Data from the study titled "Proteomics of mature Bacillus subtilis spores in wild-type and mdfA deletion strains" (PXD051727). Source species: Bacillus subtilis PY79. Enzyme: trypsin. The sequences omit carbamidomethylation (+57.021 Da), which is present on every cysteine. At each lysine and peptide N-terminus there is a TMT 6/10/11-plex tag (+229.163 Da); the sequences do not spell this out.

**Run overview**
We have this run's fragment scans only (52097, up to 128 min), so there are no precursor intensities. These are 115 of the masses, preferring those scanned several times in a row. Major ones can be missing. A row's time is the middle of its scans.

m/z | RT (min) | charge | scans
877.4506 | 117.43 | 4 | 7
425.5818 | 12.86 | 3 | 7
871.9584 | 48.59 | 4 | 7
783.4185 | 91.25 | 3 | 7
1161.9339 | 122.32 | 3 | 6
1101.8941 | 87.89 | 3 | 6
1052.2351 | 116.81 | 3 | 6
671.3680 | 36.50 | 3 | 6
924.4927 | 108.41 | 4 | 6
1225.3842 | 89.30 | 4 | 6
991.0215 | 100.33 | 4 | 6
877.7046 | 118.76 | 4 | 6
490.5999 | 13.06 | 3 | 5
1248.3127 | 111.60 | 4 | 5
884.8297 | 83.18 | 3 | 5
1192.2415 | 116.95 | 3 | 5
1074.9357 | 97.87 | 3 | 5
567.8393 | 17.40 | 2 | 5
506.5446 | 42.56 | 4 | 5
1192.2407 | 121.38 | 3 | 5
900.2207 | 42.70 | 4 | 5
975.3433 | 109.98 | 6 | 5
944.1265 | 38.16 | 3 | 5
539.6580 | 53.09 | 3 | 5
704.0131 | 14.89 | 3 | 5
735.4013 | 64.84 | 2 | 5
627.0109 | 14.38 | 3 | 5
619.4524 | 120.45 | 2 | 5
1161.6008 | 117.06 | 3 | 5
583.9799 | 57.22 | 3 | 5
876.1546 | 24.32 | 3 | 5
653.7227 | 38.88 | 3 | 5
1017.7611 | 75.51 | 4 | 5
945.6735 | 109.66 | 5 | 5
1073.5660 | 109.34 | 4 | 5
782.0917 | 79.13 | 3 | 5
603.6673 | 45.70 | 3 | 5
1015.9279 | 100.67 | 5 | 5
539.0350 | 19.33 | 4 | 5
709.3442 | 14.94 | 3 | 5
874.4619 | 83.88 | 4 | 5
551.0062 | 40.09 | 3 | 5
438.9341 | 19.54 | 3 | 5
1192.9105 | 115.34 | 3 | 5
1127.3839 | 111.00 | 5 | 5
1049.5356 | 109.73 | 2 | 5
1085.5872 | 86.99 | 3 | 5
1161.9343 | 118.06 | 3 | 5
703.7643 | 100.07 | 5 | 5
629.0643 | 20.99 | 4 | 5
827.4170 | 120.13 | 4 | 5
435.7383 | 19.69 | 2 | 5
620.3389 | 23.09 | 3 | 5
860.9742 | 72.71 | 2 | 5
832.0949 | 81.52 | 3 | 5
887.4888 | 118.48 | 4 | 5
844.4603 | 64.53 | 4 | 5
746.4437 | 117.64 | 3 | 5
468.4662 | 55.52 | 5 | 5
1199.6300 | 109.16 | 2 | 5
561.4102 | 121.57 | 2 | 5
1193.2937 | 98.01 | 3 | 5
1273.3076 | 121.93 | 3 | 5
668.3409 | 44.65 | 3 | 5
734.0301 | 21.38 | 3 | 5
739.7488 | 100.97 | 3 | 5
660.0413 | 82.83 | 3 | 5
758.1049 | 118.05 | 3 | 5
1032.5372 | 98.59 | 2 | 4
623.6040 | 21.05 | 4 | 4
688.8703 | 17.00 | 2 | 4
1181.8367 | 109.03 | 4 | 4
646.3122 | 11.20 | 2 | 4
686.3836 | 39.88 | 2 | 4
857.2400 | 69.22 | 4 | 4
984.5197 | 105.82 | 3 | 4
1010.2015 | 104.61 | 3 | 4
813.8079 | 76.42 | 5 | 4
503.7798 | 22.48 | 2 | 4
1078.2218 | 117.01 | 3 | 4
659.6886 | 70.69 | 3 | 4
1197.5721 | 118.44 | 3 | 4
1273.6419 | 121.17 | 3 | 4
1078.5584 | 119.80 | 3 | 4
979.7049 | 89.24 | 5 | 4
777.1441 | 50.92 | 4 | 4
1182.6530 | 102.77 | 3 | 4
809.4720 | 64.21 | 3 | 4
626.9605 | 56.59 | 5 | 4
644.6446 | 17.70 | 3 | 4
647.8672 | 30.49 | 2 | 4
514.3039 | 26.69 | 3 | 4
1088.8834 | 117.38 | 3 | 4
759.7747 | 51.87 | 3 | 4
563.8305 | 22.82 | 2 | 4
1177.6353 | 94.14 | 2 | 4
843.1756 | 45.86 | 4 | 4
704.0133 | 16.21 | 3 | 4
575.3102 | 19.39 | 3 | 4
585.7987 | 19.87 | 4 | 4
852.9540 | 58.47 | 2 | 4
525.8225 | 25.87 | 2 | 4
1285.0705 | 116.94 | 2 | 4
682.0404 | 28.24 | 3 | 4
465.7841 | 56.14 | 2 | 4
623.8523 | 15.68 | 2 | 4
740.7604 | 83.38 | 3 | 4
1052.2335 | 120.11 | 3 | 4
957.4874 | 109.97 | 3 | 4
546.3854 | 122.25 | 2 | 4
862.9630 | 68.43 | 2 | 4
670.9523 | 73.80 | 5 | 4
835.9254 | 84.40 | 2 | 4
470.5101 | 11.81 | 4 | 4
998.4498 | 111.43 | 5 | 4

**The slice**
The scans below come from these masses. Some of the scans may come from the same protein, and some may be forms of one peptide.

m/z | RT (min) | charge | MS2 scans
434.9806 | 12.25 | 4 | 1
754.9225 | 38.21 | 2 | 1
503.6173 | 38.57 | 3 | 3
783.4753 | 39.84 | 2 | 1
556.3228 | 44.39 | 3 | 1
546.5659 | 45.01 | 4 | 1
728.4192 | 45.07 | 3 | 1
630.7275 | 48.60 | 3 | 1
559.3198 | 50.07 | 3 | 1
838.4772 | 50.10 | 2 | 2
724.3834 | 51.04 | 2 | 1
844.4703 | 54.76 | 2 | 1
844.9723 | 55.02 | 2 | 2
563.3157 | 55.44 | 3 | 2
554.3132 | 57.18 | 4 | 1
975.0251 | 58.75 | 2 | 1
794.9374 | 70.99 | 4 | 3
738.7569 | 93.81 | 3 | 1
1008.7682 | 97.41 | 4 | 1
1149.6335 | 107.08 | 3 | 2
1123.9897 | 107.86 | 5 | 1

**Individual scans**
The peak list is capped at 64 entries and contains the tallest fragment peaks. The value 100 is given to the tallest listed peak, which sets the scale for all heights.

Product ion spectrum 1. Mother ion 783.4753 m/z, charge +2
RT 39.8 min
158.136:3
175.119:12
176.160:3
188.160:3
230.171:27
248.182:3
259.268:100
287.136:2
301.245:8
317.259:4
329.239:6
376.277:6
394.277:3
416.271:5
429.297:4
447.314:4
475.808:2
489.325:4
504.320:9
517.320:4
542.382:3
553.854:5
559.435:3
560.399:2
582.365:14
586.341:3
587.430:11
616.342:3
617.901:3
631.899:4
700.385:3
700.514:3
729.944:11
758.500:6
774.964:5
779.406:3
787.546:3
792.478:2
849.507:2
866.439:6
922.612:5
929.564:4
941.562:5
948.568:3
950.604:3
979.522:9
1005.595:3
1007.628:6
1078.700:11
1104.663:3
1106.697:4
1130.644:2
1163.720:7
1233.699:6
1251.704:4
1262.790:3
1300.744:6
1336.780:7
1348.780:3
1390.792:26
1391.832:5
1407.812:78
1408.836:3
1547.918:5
Annotation: 175.12 [y1] | 616.34 [y6] | 779.41 [y7] | 866.44 [y8] | 979.52 [y9] | 587.43 [b1] | 700.51 [b2] | 787.55 [b3] | 950.60 [b4] | 1007.63 [b5] | 504.32 [b5^2] | 1106.70 [b6] | 553.85 [b6^2] | 1163.72 [b7] | 582.37 [b7^2] | 1262.79 [b8] | 631.90 [b8^2] | 1391.83 [b9] | 287.14 [y2-17] | 559.44 [a1] | 922.61 [a4] | 1078.70 [a6] | 774.96 [precursor-17^2] | 230.17 [whole tag]
Leading candidate: KISYGVGVER - 99%
Source protein: Large ribosomal subunit protein bL19 (rplS, O31742)

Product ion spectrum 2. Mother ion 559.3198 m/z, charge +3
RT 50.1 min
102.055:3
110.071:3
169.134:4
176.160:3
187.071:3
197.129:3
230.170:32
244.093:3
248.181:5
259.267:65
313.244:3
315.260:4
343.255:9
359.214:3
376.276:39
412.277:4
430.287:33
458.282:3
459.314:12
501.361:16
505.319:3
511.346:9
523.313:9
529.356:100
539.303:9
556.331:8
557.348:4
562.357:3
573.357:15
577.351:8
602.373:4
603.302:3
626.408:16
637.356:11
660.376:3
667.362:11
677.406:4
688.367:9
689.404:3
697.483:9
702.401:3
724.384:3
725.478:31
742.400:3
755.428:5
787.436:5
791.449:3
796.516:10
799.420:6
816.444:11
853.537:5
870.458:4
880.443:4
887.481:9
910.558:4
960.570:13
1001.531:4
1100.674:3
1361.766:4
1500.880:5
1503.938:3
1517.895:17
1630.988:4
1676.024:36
Annotation: 376.28 [y1] | 523.31 [y2] | 637.36 [y3] | 880.44 [y6] | 343.26 [b1] | 430.29 [b2] | 529.36 [b3] | 626.41 [b4] | 725.48 [b5] | 796.52 [b6] | 853.54 [b7] | 910.56 [b8] | 459.31 [y2-64] | 573.36 [y3-64] | 702.40 [y4-64] | 816.44 [y6-64] | 887.48 [y7-64] | 412.28 [b2-18] | 511.35 [b3-18] | 315.26 [a1] | 501.36 [a3] | 697.48 [a5] | 169.13 [internal VP-28] | 187.07 [internal GE] | 197.13 [internal VP] | 244.09 [internal EN] | 102.06 [immonium E] | 230.17 [whole tag]
Leading candidate: LSVPVAGGENM[Oxidation]K - 99%
Source protein: Putative isomerase YitF (yitF, O06741)

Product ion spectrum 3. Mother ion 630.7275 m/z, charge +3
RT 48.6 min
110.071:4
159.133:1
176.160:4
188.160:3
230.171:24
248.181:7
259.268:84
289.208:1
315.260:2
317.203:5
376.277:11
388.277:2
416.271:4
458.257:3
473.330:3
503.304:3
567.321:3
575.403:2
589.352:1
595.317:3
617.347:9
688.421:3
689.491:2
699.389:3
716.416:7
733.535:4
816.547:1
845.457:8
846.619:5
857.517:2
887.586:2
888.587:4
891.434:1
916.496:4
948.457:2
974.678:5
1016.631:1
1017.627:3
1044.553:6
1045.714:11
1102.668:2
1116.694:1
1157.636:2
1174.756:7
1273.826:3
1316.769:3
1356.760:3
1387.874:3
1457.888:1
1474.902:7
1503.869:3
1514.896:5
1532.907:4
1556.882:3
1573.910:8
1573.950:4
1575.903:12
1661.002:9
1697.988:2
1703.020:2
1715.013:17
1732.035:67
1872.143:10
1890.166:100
Annotation: 376.28 [y1] | 733.54 [y2] | 846.62 [y3] | 974.68 [y4] | 1045.71 [y5] | 1174.76 [y6] | 1273.83 [y7] | 1387.87 [y8] | 1474.90 [y9] | 317.20 [b1] | 416.27 [b2] | 503.30 [b3] | 617.35 [b4] | 716.42 [b5] | 845.46 [b6] | 916.50 [b7] | 1044.55 [b8] | 1157.64 [b9] | 1514.90 [b10] | 1457.89 [y9-17] | 699.39 [b5-17] | 289.21 [a1] | 388.28 [a2] | 589.35 [a4] | 688.42 [a5] | 1890.17 [precursor] | 230.17 [whole tag]
Leading candidate: SVSNVEAQLKK - 99%
Source protein: Putative isomerase YitF (yitF, O06741)

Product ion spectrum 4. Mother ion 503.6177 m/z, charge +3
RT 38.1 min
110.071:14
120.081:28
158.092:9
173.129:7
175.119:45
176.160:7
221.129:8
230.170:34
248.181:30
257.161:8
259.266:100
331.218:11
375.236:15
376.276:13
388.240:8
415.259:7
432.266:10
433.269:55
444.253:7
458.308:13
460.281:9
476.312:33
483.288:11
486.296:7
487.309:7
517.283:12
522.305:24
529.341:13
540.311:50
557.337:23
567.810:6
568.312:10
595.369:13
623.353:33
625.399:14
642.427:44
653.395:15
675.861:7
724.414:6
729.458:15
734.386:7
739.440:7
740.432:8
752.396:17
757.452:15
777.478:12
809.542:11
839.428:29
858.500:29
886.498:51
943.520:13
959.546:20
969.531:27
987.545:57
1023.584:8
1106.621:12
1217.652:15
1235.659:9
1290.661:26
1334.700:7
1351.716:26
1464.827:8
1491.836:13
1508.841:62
Annotation: 175.12 [y1] | 375.24 [y3] | 522.31 [y4] | 623.35 [y5] | 752.40 [y6] | 839.43 [y7] | 557.34 [b4] | 757.45 [b6] | 886.50 [b7] | 987.55 [b8] | 567.81 [b9^2] | 1235.66 [b10] | 158.09 [y1-17] | 257.16 [y2-17] | 734.39 [y6-18] | 483.29 [b3-17] | 540.31 [b4-17] | 653.40 [b5-17] | 739.44 [b6-18] | 740.43 [b6-17] | 969.53 [b8-18] | 1217.65 [b10-18] | 529.34 [a4] | 729.46 [a6] | 858.50 [a7] | 959.55 [a8] | 1508.84 [precursor] | 120.08 [immonium F] | 230.17 [whole tag]
Leading candidate: RGGGISETFTVR - 99%
Source protein: Large ribosomal subunit protein bL19 (rplS, O31742)

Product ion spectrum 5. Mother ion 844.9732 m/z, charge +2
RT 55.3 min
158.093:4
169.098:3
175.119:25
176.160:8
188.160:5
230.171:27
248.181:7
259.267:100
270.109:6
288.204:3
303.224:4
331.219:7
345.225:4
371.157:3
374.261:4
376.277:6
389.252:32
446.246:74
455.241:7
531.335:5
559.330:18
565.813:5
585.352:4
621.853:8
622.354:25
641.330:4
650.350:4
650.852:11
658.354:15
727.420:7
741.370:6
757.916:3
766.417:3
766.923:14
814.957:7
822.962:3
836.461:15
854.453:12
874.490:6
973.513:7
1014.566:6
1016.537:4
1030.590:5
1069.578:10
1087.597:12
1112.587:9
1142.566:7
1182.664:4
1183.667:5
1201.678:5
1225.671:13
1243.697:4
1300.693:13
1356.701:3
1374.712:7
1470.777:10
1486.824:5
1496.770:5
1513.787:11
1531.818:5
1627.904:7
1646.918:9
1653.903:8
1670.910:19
Annotation: 175.12 [y1] | 288.20 [y2] | 389.25 [y3] | 658.35 [y6] | 621.85 [y11^2] | 331.22 [b1] | 446.25 [b2] | 559.33 [b3] | 727.42 [b5] | 874.49 [b6] | 1030.59 [b7] | 650.35 [b10^2] | 158.09 [y1-17] | 641.33 [y6-17] | 1112.59 [y10-17] | 1225.67 [y11-17] | 303.22 [a1] | 531.34 [a3] | 270.11 [internal PGD] | 371.16 [internal PGDT] | 230.17 [whole tag] | 622.35 [y11^2 iso1] | 650.85 [b10^2 iso1]
Leading candidate: TDLPAFRPGDTLR with an M+1 precursor - 99%
Source protein: Large ribosomal subunit protein bL19 (rplS, O31742)

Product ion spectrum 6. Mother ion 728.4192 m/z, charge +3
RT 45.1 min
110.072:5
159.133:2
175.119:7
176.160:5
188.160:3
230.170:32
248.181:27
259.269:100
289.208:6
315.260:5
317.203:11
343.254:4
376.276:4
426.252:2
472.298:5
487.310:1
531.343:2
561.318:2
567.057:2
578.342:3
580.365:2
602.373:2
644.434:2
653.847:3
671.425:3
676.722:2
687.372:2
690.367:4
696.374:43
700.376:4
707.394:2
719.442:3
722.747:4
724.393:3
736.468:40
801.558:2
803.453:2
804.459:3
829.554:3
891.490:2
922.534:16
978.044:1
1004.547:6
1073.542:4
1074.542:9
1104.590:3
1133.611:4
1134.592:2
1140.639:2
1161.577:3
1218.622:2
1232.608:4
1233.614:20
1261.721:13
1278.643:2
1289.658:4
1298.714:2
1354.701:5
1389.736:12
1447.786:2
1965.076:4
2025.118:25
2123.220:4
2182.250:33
Annotation: 175.12 [y1] | 736.47 [y4] | 426.25 [y5^2] | 922.53 [y6] | 1354.70 [y10] | 343.25 [b1] | 472.30 [b2] | 829.55 [b3] | 1261.72 [b7] | 1447.79 [b9] | 724.39 [b9^2] | 719.44 [y4-17] | 315.26 [a1] | 801.56 [a3] | 722.75 [precursor-17^3] | 230.17 [whole tag]
Leading candidate: LEKPYGDAN[Deamidated]GFKR - 99%
Source protein: Putative isomerase YitF (yitF, O06741)

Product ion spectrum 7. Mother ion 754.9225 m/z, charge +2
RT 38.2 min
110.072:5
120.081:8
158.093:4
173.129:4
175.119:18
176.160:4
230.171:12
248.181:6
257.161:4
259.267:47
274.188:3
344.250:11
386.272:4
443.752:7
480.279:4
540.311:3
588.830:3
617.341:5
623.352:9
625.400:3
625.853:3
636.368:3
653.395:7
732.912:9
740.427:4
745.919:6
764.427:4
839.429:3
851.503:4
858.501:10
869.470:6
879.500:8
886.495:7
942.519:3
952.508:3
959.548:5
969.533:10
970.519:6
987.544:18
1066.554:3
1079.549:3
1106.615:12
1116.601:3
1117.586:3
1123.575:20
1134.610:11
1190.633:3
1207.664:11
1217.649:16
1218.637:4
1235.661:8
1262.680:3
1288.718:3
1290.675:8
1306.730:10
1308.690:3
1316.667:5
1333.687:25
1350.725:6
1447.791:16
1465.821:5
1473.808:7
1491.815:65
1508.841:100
The same neutral mass as scan 4, in a different charge state and at about the same time. The peaks in common include that scan's b7, b8, b10, y1, y5 and y7.
Annotation: 175.12 [y1] | 274.19 [y2] | 623.35 [y5] | 839.43 [y7] | 952.51 [y8] | 1066.55 [y10] | 1123.58 [y11] | 386.27 [b1] | 886.50 [b7] | 443.75 [b7^2] | 987.54 [b8] | 1134.61 [b9] | 1235.66 [b10] | 158.09 [y1-17] | 257.16 [y2-17] | 540.31 [b4-17] | 653.40 [b5-17] | 740.43 [b6-17] | 869.47 [b7-17] | 969.53 [b8-18] | 970.52 [b8-17] | 1116.60 [b9-18] | 1117.59 [b9-17] | 1217.65 [b10-18] | 1218.64 [b10-17] | 858.50 [a7] | 959.55 [a8] | 1106.62 [a9] | 1207.66 [a10] | 745.92 [precursor-18^2] | 1508.84 [precursor] | 120.08 [immonium F] | 230.17 [whole tag]
Leading candidate: RGGGISETFTVR - 99%
Source protein: Large ribosomal subunit protein bL19 (rplS, O31742)

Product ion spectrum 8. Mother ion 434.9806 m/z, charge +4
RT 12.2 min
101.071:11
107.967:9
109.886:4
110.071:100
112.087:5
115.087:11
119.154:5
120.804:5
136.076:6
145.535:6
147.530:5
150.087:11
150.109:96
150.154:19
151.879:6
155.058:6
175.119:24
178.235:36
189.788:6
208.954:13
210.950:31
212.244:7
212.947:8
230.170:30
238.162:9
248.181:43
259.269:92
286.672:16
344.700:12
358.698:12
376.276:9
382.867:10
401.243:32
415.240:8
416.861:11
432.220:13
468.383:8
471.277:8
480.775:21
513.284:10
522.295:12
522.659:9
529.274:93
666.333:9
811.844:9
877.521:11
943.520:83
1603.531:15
Annotation: 175.12 [y1] | 432.22 [y3] | 529.27 [y4] | 666.33 [y5] | 286.67 [b3^2] | 358.70 [b5^2] | 415.24 [b6^2] | 943.52 [b7] | 101.07 [immonium Q] | 110.07 [immonium H] | 112.09 [immonium R-17] | 230.17 [whole tag]
Leading candidate: RADGSINQHPQER - 99%
Source protein: Small, acid-soluble spore protein K (sspK, Q7WY75)

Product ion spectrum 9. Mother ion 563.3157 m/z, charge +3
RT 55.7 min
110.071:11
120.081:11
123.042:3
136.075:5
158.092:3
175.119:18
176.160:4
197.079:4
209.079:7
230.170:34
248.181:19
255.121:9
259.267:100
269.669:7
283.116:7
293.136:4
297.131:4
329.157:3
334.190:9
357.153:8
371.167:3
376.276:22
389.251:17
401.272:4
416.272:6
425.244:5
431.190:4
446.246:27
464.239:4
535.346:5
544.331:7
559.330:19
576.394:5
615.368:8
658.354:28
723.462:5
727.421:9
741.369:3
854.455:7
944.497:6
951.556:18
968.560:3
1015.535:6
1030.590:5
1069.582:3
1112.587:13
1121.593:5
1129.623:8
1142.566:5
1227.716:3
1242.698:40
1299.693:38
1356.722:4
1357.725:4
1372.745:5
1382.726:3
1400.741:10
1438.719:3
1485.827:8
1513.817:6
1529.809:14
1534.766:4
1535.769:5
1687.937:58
Annotation: 175.12 [y1] | 389.25 [y3] | 658.35 [y6] | 1129.62 [y10] | 1242.70 [y11] | 1357.73 [y12] | 446.25 [b2] | 559.33 [b3] | 727.42 [b5] | 1030.59 [b7] | 1299.69 [b10] | 1400.74 [b11] | 1513.82 [b12] | 158.09 [y1-17] | 944.50 [y8-17] | 1015.54 [y9-17] | 1112.59 [y10-17] | 1382.73 [b11-18] | 1372.75 [a11] | 1485.83 [a12] | 1687.94 [precursor] | 120.08 [immonium F] | 230.17 [whole tag]
Leading candidate: TDLPAFRPGDTLR - 99%
Source protein: Large ribosomal subunit protein bL19 (rplS, O31742)

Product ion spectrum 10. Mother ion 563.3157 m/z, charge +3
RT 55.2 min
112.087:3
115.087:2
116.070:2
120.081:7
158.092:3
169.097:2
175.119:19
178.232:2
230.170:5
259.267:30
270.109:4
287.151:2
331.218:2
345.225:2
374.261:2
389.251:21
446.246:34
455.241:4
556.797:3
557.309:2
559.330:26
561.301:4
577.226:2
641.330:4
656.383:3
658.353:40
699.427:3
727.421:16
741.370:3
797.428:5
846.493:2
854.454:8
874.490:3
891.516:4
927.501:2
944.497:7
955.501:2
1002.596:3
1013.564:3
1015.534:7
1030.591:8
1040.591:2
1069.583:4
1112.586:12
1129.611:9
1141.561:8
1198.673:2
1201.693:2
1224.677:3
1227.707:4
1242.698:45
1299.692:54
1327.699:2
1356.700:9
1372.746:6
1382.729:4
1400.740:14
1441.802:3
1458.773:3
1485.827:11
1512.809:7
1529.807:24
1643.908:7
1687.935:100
Same precursor as scan 9. The peaks in common include scan 9's b7, b10, b11, y1, y3, y6, y10 and y11.
Annotation: 175.12 [y1] | 389.25 [y3] | 561.30 [y5] | 658.35 [y6] | 1129.61 [y10] | 1242.70 [y11] | 331.22 [b1] | 446.25 [b2] | 559.33 [b3] | 656.38 [b4] | 727.42 [b5] | 874.49 [b6] | 1030.59 [b7] | 1299.69 [b10] | 1400.74 [b11] | 158.09 [y1-17] | 641.33 [y6-17] | 797.43 [y7-17] | 944.50 [y8-17] | 1015.53 [y9-17] | 1112.59 [y10-17] | 556.80 [y10-17^2] | 1224.68 [y11-18] | 1013.56 [b7-17] | 1382.73 [b11-18] | 699.43 [a5] | 846.49 [a6] | 1002.60 [a7] | 1372.75 [a11] | 557.31 [precursor-18^3] | 1687.94 [precursor] | 169.10 [internal PA] | 270.11 [internal PGD] | 112.09 [immonium R-17] | 120.08 [immonium F] | 230.17 [whole tag]
Leading candidate: TDLPAFRPGDTLR - 99%
Source protein: Large ribosomal subunit protein bL19 (rplS, O31742)

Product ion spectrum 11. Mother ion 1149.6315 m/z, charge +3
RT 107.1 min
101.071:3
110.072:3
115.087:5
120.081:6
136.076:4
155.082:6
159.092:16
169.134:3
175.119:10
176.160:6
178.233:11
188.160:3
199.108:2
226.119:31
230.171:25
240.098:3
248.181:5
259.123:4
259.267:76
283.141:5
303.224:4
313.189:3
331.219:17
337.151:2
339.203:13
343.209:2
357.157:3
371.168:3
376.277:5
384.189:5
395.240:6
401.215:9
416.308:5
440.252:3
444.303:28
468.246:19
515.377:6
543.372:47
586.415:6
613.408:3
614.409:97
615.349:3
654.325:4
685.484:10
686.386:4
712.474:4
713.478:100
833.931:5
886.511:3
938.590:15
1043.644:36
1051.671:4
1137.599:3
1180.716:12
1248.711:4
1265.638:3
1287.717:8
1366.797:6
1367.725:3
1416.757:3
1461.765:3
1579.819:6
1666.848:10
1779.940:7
Annotation: 175.12 [y1] | 401.22 [y3] | 615.35 [y5] | 686.39 [y6] | 1043.64 [y7] | 1287.72 [y9] | 1416.76 [y10] | 1579.82 [y11] | 1666.85 [y12] | 833.93 [y12^2] | 1779.94 [y13] | 1367.73 [y21^2] | 331.22 [b1] | 444.30 [b2] | 543.37 [b3] | 614.41 [b4] | 713.48 [b5] | 938.59 [b7] | 1051.67 [b8] | 1180.72 [b9] | 1366.80 [b10] | 384.19 [y3-17] | 303.22 [a1] | 416.31 [a2] | 515.38 [a3] | 586.42 [a4] | 685.48 [a5] | 226.12 [internal PQ] | 339.20 [internal PQL] | 468.25 [internal PQLE] | 654.33 [internal PQLEW] | 101.07 [immonium Q] | 136.08 [immonium Y] | 159.09 [immonium W] | 230.17 [whole tag]
Leading candidate: TLVAVPQLEWSTIISYEEDKATLPER - 99%
Source protein: Uncharacterized protein YueH (yueH, O32093)

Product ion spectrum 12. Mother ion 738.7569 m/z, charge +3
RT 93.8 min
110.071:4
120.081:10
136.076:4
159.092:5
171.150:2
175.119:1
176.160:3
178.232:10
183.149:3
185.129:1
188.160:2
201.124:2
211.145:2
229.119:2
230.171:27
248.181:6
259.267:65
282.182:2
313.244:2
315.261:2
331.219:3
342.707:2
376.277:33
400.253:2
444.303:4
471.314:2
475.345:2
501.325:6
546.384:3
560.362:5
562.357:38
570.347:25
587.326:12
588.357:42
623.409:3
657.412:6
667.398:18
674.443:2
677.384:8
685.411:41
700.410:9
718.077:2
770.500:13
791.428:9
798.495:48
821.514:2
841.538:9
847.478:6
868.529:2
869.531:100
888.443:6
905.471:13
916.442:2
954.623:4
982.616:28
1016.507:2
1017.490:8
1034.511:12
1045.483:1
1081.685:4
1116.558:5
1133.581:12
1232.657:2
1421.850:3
Annotation: 376.28 [y1] | 562.36 [y2] | 677.38 [y3] | 791.43 [y4] | 905.47 [y5] | 1034.51 [y6] | 1133.58 [y7] | 1232.66 [y8] | 331.22 [b1] | 444.30 [b2] | 501.33 [b3] | 588.36 [b4] | 685.41 [b5] | 798.50 [b6] | 869.53 [b7] | 982.62 [b8] | 1081.69 [b9] | 888.44 [y5-17] | 1016.51 [y6-18] | 1017.49 [y6-17] | 1116.56 [y7-17] | 570.35 [b4-18] | 667.40 [b5-18] | 560.36 [a4] | 657.41 [a5] | 770.50 [a6] | 841.54 [a7] | 954.62 [a8] | 183.15 [internal PI-28] | 185.13 [internal IA] | 201.12 [internal VE-28] | 211.15 [internal PI] | 229.12 [internal VE] | 282.18 [internal PIA] | 159.09 [immonium W] | 230.17 [whole tag]
Leading candidate: TLGSPIALVVENNDWK - 99%
Source protein: Chorismate synthase (aroC, P31104)

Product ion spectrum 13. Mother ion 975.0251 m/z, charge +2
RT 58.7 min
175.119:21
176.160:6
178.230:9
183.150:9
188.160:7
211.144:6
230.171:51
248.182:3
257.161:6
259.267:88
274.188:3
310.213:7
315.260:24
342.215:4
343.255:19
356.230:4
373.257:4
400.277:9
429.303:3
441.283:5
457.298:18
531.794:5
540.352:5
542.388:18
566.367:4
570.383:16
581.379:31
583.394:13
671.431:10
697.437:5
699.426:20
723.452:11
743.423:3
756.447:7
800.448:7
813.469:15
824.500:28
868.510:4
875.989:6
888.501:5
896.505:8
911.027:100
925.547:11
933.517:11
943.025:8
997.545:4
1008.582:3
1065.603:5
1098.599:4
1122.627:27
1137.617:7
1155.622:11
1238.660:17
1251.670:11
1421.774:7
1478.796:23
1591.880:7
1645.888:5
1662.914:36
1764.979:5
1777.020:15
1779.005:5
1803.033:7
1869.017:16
Annotation: 175.12 [y1] | 274.19 [y2] | 373.26 [y3] | 583.39 [y5] | 888.50 [y8] | 343.26 [b1] | 400.28 [b2] | 457.30 [b3] | 570.38 [b4] | 699.43 [b5] | 756.45 [b6] | 813.47 [b7] | 257.16 [y2-17] | 356.23 [y3-17] | 566.37 [y5-17] | 723.45 [y7-64] | 824.50 [y8-64] | 925.55 [y9-64] | 896.51 [b8-64] | 1098.60 [b10-64] | 1155.62 [b11-64] | 315.26 [a1] | 429.30 [a3] | 542.39 [a4] | 671.43 [a5] | 943.03 [precursor-64^2] | 310.21 [internal PIV] | 230.17 [whole tag]
Leading candidate: LGGLEGGM[Oxidation]TTGM[Oxidation]PIVVR - 99%
Source protein: Chorismate synthase (aroC, P31104)

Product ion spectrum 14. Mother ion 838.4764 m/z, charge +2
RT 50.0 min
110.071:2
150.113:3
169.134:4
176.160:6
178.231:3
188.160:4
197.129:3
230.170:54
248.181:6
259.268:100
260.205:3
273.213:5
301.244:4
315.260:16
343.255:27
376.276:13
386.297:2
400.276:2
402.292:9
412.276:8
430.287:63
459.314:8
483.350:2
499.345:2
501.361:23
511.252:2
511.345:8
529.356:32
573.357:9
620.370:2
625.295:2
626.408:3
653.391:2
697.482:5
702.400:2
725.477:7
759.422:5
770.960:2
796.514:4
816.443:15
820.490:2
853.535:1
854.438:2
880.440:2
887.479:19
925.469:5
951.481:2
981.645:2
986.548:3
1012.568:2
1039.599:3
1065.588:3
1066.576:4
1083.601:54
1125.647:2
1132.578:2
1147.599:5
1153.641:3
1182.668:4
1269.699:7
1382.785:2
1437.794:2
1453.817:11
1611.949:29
The same neutral mass as scan 2, at another charge and at about the same time. Shared peaks include scan 2's b2, b3, b4, b5, b6, b7, y1 and y6.
Annotation: 376.28 [y1] | 880.44 [y6] | 951.48 [y7] | 1147.60 [y9] | 343.26 [b1] | 430.29 [b2] | 529.36 [b3] | 626.41 [b4] | 725.48 [b5] | 796.51 [b6] | 853.54 [b7] | 1039.60 [b9] | 1153.64 [b10] | 459.31 [y2-64] | 573.36 [y3-64] | 702.40 [y4-64] | 759.42 [y5-64] | 816.44 [y6-64] | 887.48 [y7-64] | 986.55 [y8-64] | 1083.60 [y9-64] | 1182.67 [y10-64] | 1269.70 [y11-64] | 412.28 [b2-18] | 511.35 [b3-18] | 315.26 [a1] | 402.29 [a2] | 501.36 [a3] | 697.48 [a5] | 1125.65 [a10] | 511.25 [internal PVAGGE] | 230.17 [whole tag]
Leading candidate: LSVPVAGGENM[Oxidation]K - 99%
Source protein: Putative isomerase YitF (yitF, O06741)

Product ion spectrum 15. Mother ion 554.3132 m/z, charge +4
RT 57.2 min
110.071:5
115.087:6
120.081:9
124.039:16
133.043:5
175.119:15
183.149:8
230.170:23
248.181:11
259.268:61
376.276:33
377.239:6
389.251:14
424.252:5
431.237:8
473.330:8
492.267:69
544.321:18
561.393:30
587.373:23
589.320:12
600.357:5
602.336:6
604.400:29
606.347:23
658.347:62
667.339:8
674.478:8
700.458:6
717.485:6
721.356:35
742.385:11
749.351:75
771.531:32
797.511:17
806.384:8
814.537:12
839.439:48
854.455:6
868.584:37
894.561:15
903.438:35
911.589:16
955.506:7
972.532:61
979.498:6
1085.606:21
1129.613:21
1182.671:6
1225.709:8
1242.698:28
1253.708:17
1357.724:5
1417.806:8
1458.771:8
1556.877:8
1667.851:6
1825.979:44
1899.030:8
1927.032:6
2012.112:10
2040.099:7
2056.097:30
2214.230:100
Compared with scan 9, this peptide measures about 526.30 Da heavier. Shared peaks include scan 9's y1, y3, y6, y10, y11 and y12. Moved by the same mass: that scan's b2 to 972.53 (b6 here), b5 to 1253.71 (b9 here), b7 to 1556.88 (b11 here), b10 to 1825.98 (b14 here), b11 to 1927.03 (b15 here).
Annotation: 175.12 [y1] | 389.25 [y3] | 658.35 [y6] | 1129.61 [y10] | 1242.70 [y11] | 1357.72 [y12] | 1458.77 [y13] | 600.36 [b3] | 972.53 [b6] | 1182.67 [b8] | 1253.71 [b9] | 1556.88 [b11] | 1825.98 [b14] | 1927.03 [b15] | 2040.10 [b16] | 955.51 [b6-17] | 1225.71 [a9] | 1899.03 [a15] | 2012.11 [a16] | 2214.23 [precursor] | 120.08 [immonium F] | 230.17 [whole tag]
Leading candidate: EQLRTDLPAFRPGDTLR - 90%
Source protein: Large ribosomal subunit protein bL19 (rplS, O31742)

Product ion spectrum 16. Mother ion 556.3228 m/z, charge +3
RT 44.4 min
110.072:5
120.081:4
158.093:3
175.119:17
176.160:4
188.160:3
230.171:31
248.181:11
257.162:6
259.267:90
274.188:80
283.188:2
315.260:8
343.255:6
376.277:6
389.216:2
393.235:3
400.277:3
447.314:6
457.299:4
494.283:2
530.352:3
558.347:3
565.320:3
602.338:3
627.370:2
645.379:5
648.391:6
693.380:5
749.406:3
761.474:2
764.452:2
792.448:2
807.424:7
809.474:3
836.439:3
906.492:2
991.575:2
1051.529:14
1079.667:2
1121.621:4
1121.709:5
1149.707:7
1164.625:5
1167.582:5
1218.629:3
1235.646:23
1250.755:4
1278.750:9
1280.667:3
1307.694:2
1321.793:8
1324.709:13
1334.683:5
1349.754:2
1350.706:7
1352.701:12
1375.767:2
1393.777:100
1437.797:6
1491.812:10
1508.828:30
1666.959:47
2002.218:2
Annotation: 175.12 [y1] | 274.19 [y2] | 389.22 [y3] | 1324.71 [y10] | 343.26 [b1] | 400.28 [b2] | 457.30 [b3] | 558.35 [b4] | 645.38 [b5] | 792.45 [b6] | 1149.71 [b7] | 1278.75 [b8] | 1393.78 [b9] | 158.09 [y1-17] | 257.16 [y2-17] | 1307.69 [y10-17] | 627.37 [b5-18] | 1375.77 [b9-18] | 315.26 [a1] | 530.35 [a4] | 764.45 [a6] | 1121.71 [a7] | 1250.76 [a8] | 1666.96 [precursor] | 602.34 [internal KED] | 749.41 [internal FKED] | 120.08 [immonium F] | 230.17 [whole tag]
Leading candidate: IGGTSFKEDVR - 99%
Source protein: Putative isomerase YitF (yitF, O06741)

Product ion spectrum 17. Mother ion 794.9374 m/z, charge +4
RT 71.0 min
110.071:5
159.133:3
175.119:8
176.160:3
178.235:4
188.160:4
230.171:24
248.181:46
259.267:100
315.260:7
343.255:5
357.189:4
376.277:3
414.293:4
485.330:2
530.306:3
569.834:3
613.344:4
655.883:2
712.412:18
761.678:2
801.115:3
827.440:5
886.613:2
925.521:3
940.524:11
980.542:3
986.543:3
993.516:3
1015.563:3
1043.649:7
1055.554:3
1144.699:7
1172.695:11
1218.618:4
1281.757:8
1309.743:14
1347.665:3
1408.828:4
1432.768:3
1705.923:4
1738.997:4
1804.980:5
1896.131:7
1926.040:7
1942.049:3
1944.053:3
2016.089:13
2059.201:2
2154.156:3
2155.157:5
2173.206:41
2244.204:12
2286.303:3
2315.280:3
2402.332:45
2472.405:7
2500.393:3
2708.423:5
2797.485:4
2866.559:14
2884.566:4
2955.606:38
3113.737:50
Annotation: 175.12 [y1] | 655.88 [y8^2] | 712.41 [y9^2] | 110.07 [immonium H] | 230.17 [whole tag]
Leading candidate: ANINTQTGMITDVYLHENRKELR with an M+2 precursor - 50%; something else - 50%
Source protein: Uncharacterized protein YueH (yueH, O32093), if the peptide is right

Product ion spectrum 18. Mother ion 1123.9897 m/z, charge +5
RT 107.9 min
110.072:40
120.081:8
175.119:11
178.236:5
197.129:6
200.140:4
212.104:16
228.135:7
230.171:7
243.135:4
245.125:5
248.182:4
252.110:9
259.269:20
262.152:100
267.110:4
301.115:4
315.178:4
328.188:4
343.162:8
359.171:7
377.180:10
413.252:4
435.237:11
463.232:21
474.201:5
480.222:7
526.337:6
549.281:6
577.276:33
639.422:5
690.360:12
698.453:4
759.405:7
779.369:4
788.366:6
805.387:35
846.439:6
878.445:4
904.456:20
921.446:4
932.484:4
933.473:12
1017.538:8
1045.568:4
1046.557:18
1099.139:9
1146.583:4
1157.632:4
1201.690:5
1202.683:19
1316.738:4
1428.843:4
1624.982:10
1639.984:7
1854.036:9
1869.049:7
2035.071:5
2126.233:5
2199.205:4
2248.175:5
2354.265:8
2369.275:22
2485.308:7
Annotation: no assignments
Leading candidate: not identified

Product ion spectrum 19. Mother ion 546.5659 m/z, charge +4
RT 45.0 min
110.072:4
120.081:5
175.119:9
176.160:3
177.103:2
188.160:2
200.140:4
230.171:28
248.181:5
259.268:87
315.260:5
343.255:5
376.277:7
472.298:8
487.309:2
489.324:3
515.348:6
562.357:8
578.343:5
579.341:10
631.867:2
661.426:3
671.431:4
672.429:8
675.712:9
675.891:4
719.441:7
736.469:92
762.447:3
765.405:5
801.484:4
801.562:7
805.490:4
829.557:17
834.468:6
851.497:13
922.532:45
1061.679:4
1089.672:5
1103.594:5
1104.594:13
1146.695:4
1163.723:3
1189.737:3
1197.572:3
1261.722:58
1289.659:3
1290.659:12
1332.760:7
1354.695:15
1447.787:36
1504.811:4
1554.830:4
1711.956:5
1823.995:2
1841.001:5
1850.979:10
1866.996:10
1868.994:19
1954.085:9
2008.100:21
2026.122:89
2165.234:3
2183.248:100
Same neutral mass as scan 6, in a different charge state and at about the same time. Shared peaks include scan 6's b2, b3, b7, b9, y1, y4, y6 and y10.
Annotation: 175.12 [y1] | 736.47 [y4] | 851.50 [y5] | 922.53 [y6] | 1354.70 [y10] | 1711.96 [y11] | 1841.00 [y12] | 343.26 [b1] | 472.30 [b2] | 829.56 [b3] | 1089.67 [b5] | 1146.70 [b6] | 1261.72 [b7] | 1332.76 [b8] | 1447.79 [b9] | 1504.81 [b10] | 515.35 [y2-17] | 719.44 [y4-17] | 834.47 [y5-17] | 315.26 [a1] | 801.56 [a3] | 1061.68 [a5] | 2183.25 [precursor] | 487.31 [internal EK] | 562.36 [internal GFK] | 120.08 [immonium F] | 230.17 [whole tag]
Leading candidate: LEKPYGDAN[Deamidated]GFKR - 99%
Source protein: Putative isomerase YitF (yitF, O06741)

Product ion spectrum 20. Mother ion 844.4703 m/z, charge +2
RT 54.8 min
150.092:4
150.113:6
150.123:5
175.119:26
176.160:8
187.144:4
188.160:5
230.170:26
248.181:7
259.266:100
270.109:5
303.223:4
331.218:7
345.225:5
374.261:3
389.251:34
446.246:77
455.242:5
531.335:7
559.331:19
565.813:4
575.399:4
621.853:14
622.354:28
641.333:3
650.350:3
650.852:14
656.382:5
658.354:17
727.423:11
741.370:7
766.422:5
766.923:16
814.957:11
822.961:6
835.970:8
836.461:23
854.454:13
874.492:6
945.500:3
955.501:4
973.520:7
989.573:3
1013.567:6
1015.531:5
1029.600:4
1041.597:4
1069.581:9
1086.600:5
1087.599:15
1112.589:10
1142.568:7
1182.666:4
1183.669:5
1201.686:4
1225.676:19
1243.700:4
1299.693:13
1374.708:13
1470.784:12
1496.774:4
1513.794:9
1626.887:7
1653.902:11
The same neutral mass as scan 9, at another charge. Shared peaks include scan 9's b2, b3, b5, b10, y1, y3 and y6.
Annotation: 175.12 [y1] | 389.25 [y3] | 658.35 [y6] | 621.85 [y11^2] | 331.22 [b1] | 446.25 [b2] | 559.33 [b3] | 656.38 [b4] | 727.42 [b5] | 874.49 [b6] | 1299.69 [b10] | 650.35 [b10^2] | 641.33 [y6-17] | 1015.53 [y9-17] | 1112.59 [y10-17] | 1225.68 [y11-17] | 1013.57 [b7-17] | 303.22 [a1] | 531.34 [a3] | 270.11 [internal PGD] | 230.17 [whole tag]
Leading candidate: TDLPAFRPGDTLR - 99%
Source protein: Large ribosomal subunit protein bL19 (rplS, O31742)

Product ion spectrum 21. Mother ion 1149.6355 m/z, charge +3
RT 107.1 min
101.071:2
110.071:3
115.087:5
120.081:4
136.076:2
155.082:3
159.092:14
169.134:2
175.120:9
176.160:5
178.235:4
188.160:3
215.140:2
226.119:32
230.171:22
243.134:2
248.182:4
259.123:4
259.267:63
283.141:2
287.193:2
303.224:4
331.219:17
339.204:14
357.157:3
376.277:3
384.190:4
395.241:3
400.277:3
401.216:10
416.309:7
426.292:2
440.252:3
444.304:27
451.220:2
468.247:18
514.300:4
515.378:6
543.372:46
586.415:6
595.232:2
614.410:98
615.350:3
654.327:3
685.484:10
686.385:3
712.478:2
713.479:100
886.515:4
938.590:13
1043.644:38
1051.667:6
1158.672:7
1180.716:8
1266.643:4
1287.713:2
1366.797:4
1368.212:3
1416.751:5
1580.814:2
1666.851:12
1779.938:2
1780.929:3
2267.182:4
The same precursor as scan 11 and at about the same time. Shared peaks include scan 11's y3, y5, y6, y7, y9, y10, y12 and y13.
Annotation: 175.12 [y1] | 401.22 [y3] | 514.30 [y4] | 615.35 [y5] | 686.39 [y6] | 1043.64 [y7] | 1158.67 [y8] | 1287.71 [y9] | 1416.75 [y10] | 1666.85 [y12] | 1779.94 [y13] | 2267.18 [y17] | 331.22 [b1] | 444.30 [b2] | 543.37 [b3] | 614.41 [b4] | 713.48 [b5] | 938.59 [b7] | 1051.67 [b8] | 1180.72 [b9] | 1366.80 [b10] | 384.19 [y3-17] | 426.29 [b2-18] | 303.22 [a1] | 416.31 [a2] | 515.38 [a3] | 586.42 [a4] | 685.48 [a5] | 215.14 [internal TI] | 226.12 [internal PQ] | 243.13 [internal LE] | 339.20 [internal PQL] | 468.25 [internal PQLE] | 654.33 [internal PQLEW] | 101.07 [immonium Q] | 136.08 [immonium Y] | 159.09 [immonium W] | 230.17 [whole tag] | 1780.93 [y13 iso1]
Leading candidate: TLVAVPQLEWSTIISYEEDKATLPER - 99%
Source protein: Uncharacterized protein YueH (yueH, O32093)

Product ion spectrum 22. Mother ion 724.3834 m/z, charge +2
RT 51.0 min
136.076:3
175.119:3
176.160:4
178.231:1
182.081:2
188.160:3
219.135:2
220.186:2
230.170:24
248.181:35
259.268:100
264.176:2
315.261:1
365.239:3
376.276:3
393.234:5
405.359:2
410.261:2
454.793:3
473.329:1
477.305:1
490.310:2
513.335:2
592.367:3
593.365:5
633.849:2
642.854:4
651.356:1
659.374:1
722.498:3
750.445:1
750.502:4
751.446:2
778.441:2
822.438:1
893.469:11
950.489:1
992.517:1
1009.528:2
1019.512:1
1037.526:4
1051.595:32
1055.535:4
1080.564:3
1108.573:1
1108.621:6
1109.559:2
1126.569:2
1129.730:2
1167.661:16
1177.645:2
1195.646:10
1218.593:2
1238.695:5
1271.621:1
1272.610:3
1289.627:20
Annotation: 182.08 [y1] | 1055.54 [y7] | 393.23 [b1] | 750.50 [b2] | 1051.60 [b4] | 1108.62 [b5] | 1195.65 [b6] | 633.85 [b7^2] | 1037.53 [y7-18] | 1177.65 [b6-18] | 365.24 [a1] | 722.50 [a2] | 1167.66 [a6] | 659.37 [internal KWD] | 136.08 [immonium Y] | 230.17 [whole tag]
Leading candidate: YKWDGSAY - 99%
Source protein: Putative isomerase YitF (yitF, O06741)

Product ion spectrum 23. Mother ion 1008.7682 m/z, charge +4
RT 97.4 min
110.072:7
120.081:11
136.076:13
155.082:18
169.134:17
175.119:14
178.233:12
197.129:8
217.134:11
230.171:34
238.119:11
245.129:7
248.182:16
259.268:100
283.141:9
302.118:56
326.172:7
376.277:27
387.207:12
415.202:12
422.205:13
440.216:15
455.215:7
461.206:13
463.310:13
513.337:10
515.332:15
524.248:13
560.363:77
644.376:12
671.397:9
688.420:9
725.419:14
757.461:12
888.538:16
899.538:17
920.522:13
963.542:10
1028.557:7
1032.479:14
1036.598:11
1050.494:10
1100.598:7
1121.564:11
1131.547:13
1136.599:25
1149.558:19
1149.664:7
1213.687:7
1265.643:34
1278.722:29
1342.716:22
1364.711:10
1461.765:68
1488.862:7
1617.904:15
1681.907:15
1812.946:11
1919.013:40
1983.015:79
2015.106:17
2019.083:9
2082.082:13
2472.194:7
Annotation: 376.28 [y1] | 463.31 [y2] | 560.36 [y3] | 688.42 [y4] | 888.54 [y6] | 963.54 [b4] | 1100.60 [b5] | 1213.69 [b6] | 1342.72 [b7] | 1681.91 [b10] | 1983.02 [b12] | 2082.08 [b13] | 2472.19 [b16] | 671.40 [y4-17] | 899.54 [b4-64] | 1036.60 [b5-64] | 1278.72 [b7-64] | 1488.86 [b9-64] | 1617.90 [b10-64] | 1919.01 [b12-64] | 461.21 [internal PFTD] | 110.07 [immonium H] | 120.08 [immonium F] | 230.17 [whole tag]
Leading candidate: M[Oxidation]KNDHIEPIEWDVM[Oxidation]ENPFTDLVSLQPSK - 90%
Source protein: Putative isomerase YitF (yitF, O06741)

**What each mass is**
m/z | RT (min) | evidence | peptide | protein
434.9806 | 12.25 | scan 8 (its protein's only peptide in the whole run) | RADGSINQHPQER | sspK (rests on one peptide)
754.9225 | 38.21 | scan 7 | RGGGISETFTVR | rplS
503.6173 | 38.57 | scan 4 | RGGGISETFTVR | rplS
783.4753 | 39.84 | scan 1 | KISYGVGVER | rplS
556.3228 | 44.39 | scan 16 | IGGTSFKEDVR | yitF
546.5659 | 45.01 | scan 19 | LEKPYGDAN[Deamidated]GFKR | yitF
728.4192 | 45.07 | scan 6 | LEKPYGDAN[Deamidated]GFKR | yitF
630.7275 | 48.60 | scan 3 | SVSNVEAQLKK | yitF
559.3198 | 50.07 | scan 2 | LSVPVAGGENM[Oxidation]K | yitF
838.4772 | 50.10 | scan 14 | LSVPVAGGENM[Oxidation]K | yitF
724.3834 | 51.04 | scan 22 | YKWDGSAY | yitF
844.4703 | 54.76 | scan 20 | TDLPAFRPGDTLR | rplS
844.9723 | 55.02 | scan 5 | TDLPAFRPGDTLR with an M+1 precursor | rplS
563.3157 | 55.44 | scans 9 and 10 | TDLPAFRPGDTLR | rplS
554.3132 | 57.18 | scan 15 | EQLRTDLPAFRPGDTLR | rplS
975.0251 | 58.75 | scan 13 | LGGLEGGM[Oxidation]TTGM[Oxidation]PIVVR | aroC
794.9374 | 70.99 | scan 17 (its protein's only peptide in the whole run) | ANINTQTGMITDVYLHENRKELR with an M+2 precursor (only a guess) | yueH, if the peptide is right (rests on one peptide)
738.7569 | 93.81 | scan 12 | TLGSPIALVVENNDWK | aroC
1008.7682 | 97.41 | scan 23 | M[Oxidation]KNDHIEPIEWDVM[Oxidation]ENPFTDLVSLQPSK | yitF
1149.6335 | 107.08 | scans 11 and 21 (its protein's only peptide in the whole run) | TLVAVPQLEWSTIISYEEDKATLPER | yueH (rests on one peptide)
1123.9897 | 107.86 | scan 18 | unknown | -

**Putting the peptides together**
- Scans 1, 4, 5, 7, 9, 10, 15 and 20: 4 peptides of Large ribosomal subunit protein bL19 (rplS, O31742). These scans cover residues 11-27 and 51-72 of its 115 residues.
- Scans 2, 3, 6, 14, 16, 19, 22 and 23: 6 peptides of Putative isomerase YitF (yitF, O06741). These scans cover residues 15-27, 140-150, 159-169, 232-243, 314-341 and 364-371 of its 371 residues.
- Scans 12 and 13: 2 peptides of Chorismate synthase (aroC, P31104). These scans cover residues 67-82 and 293-309 of its 390 residues.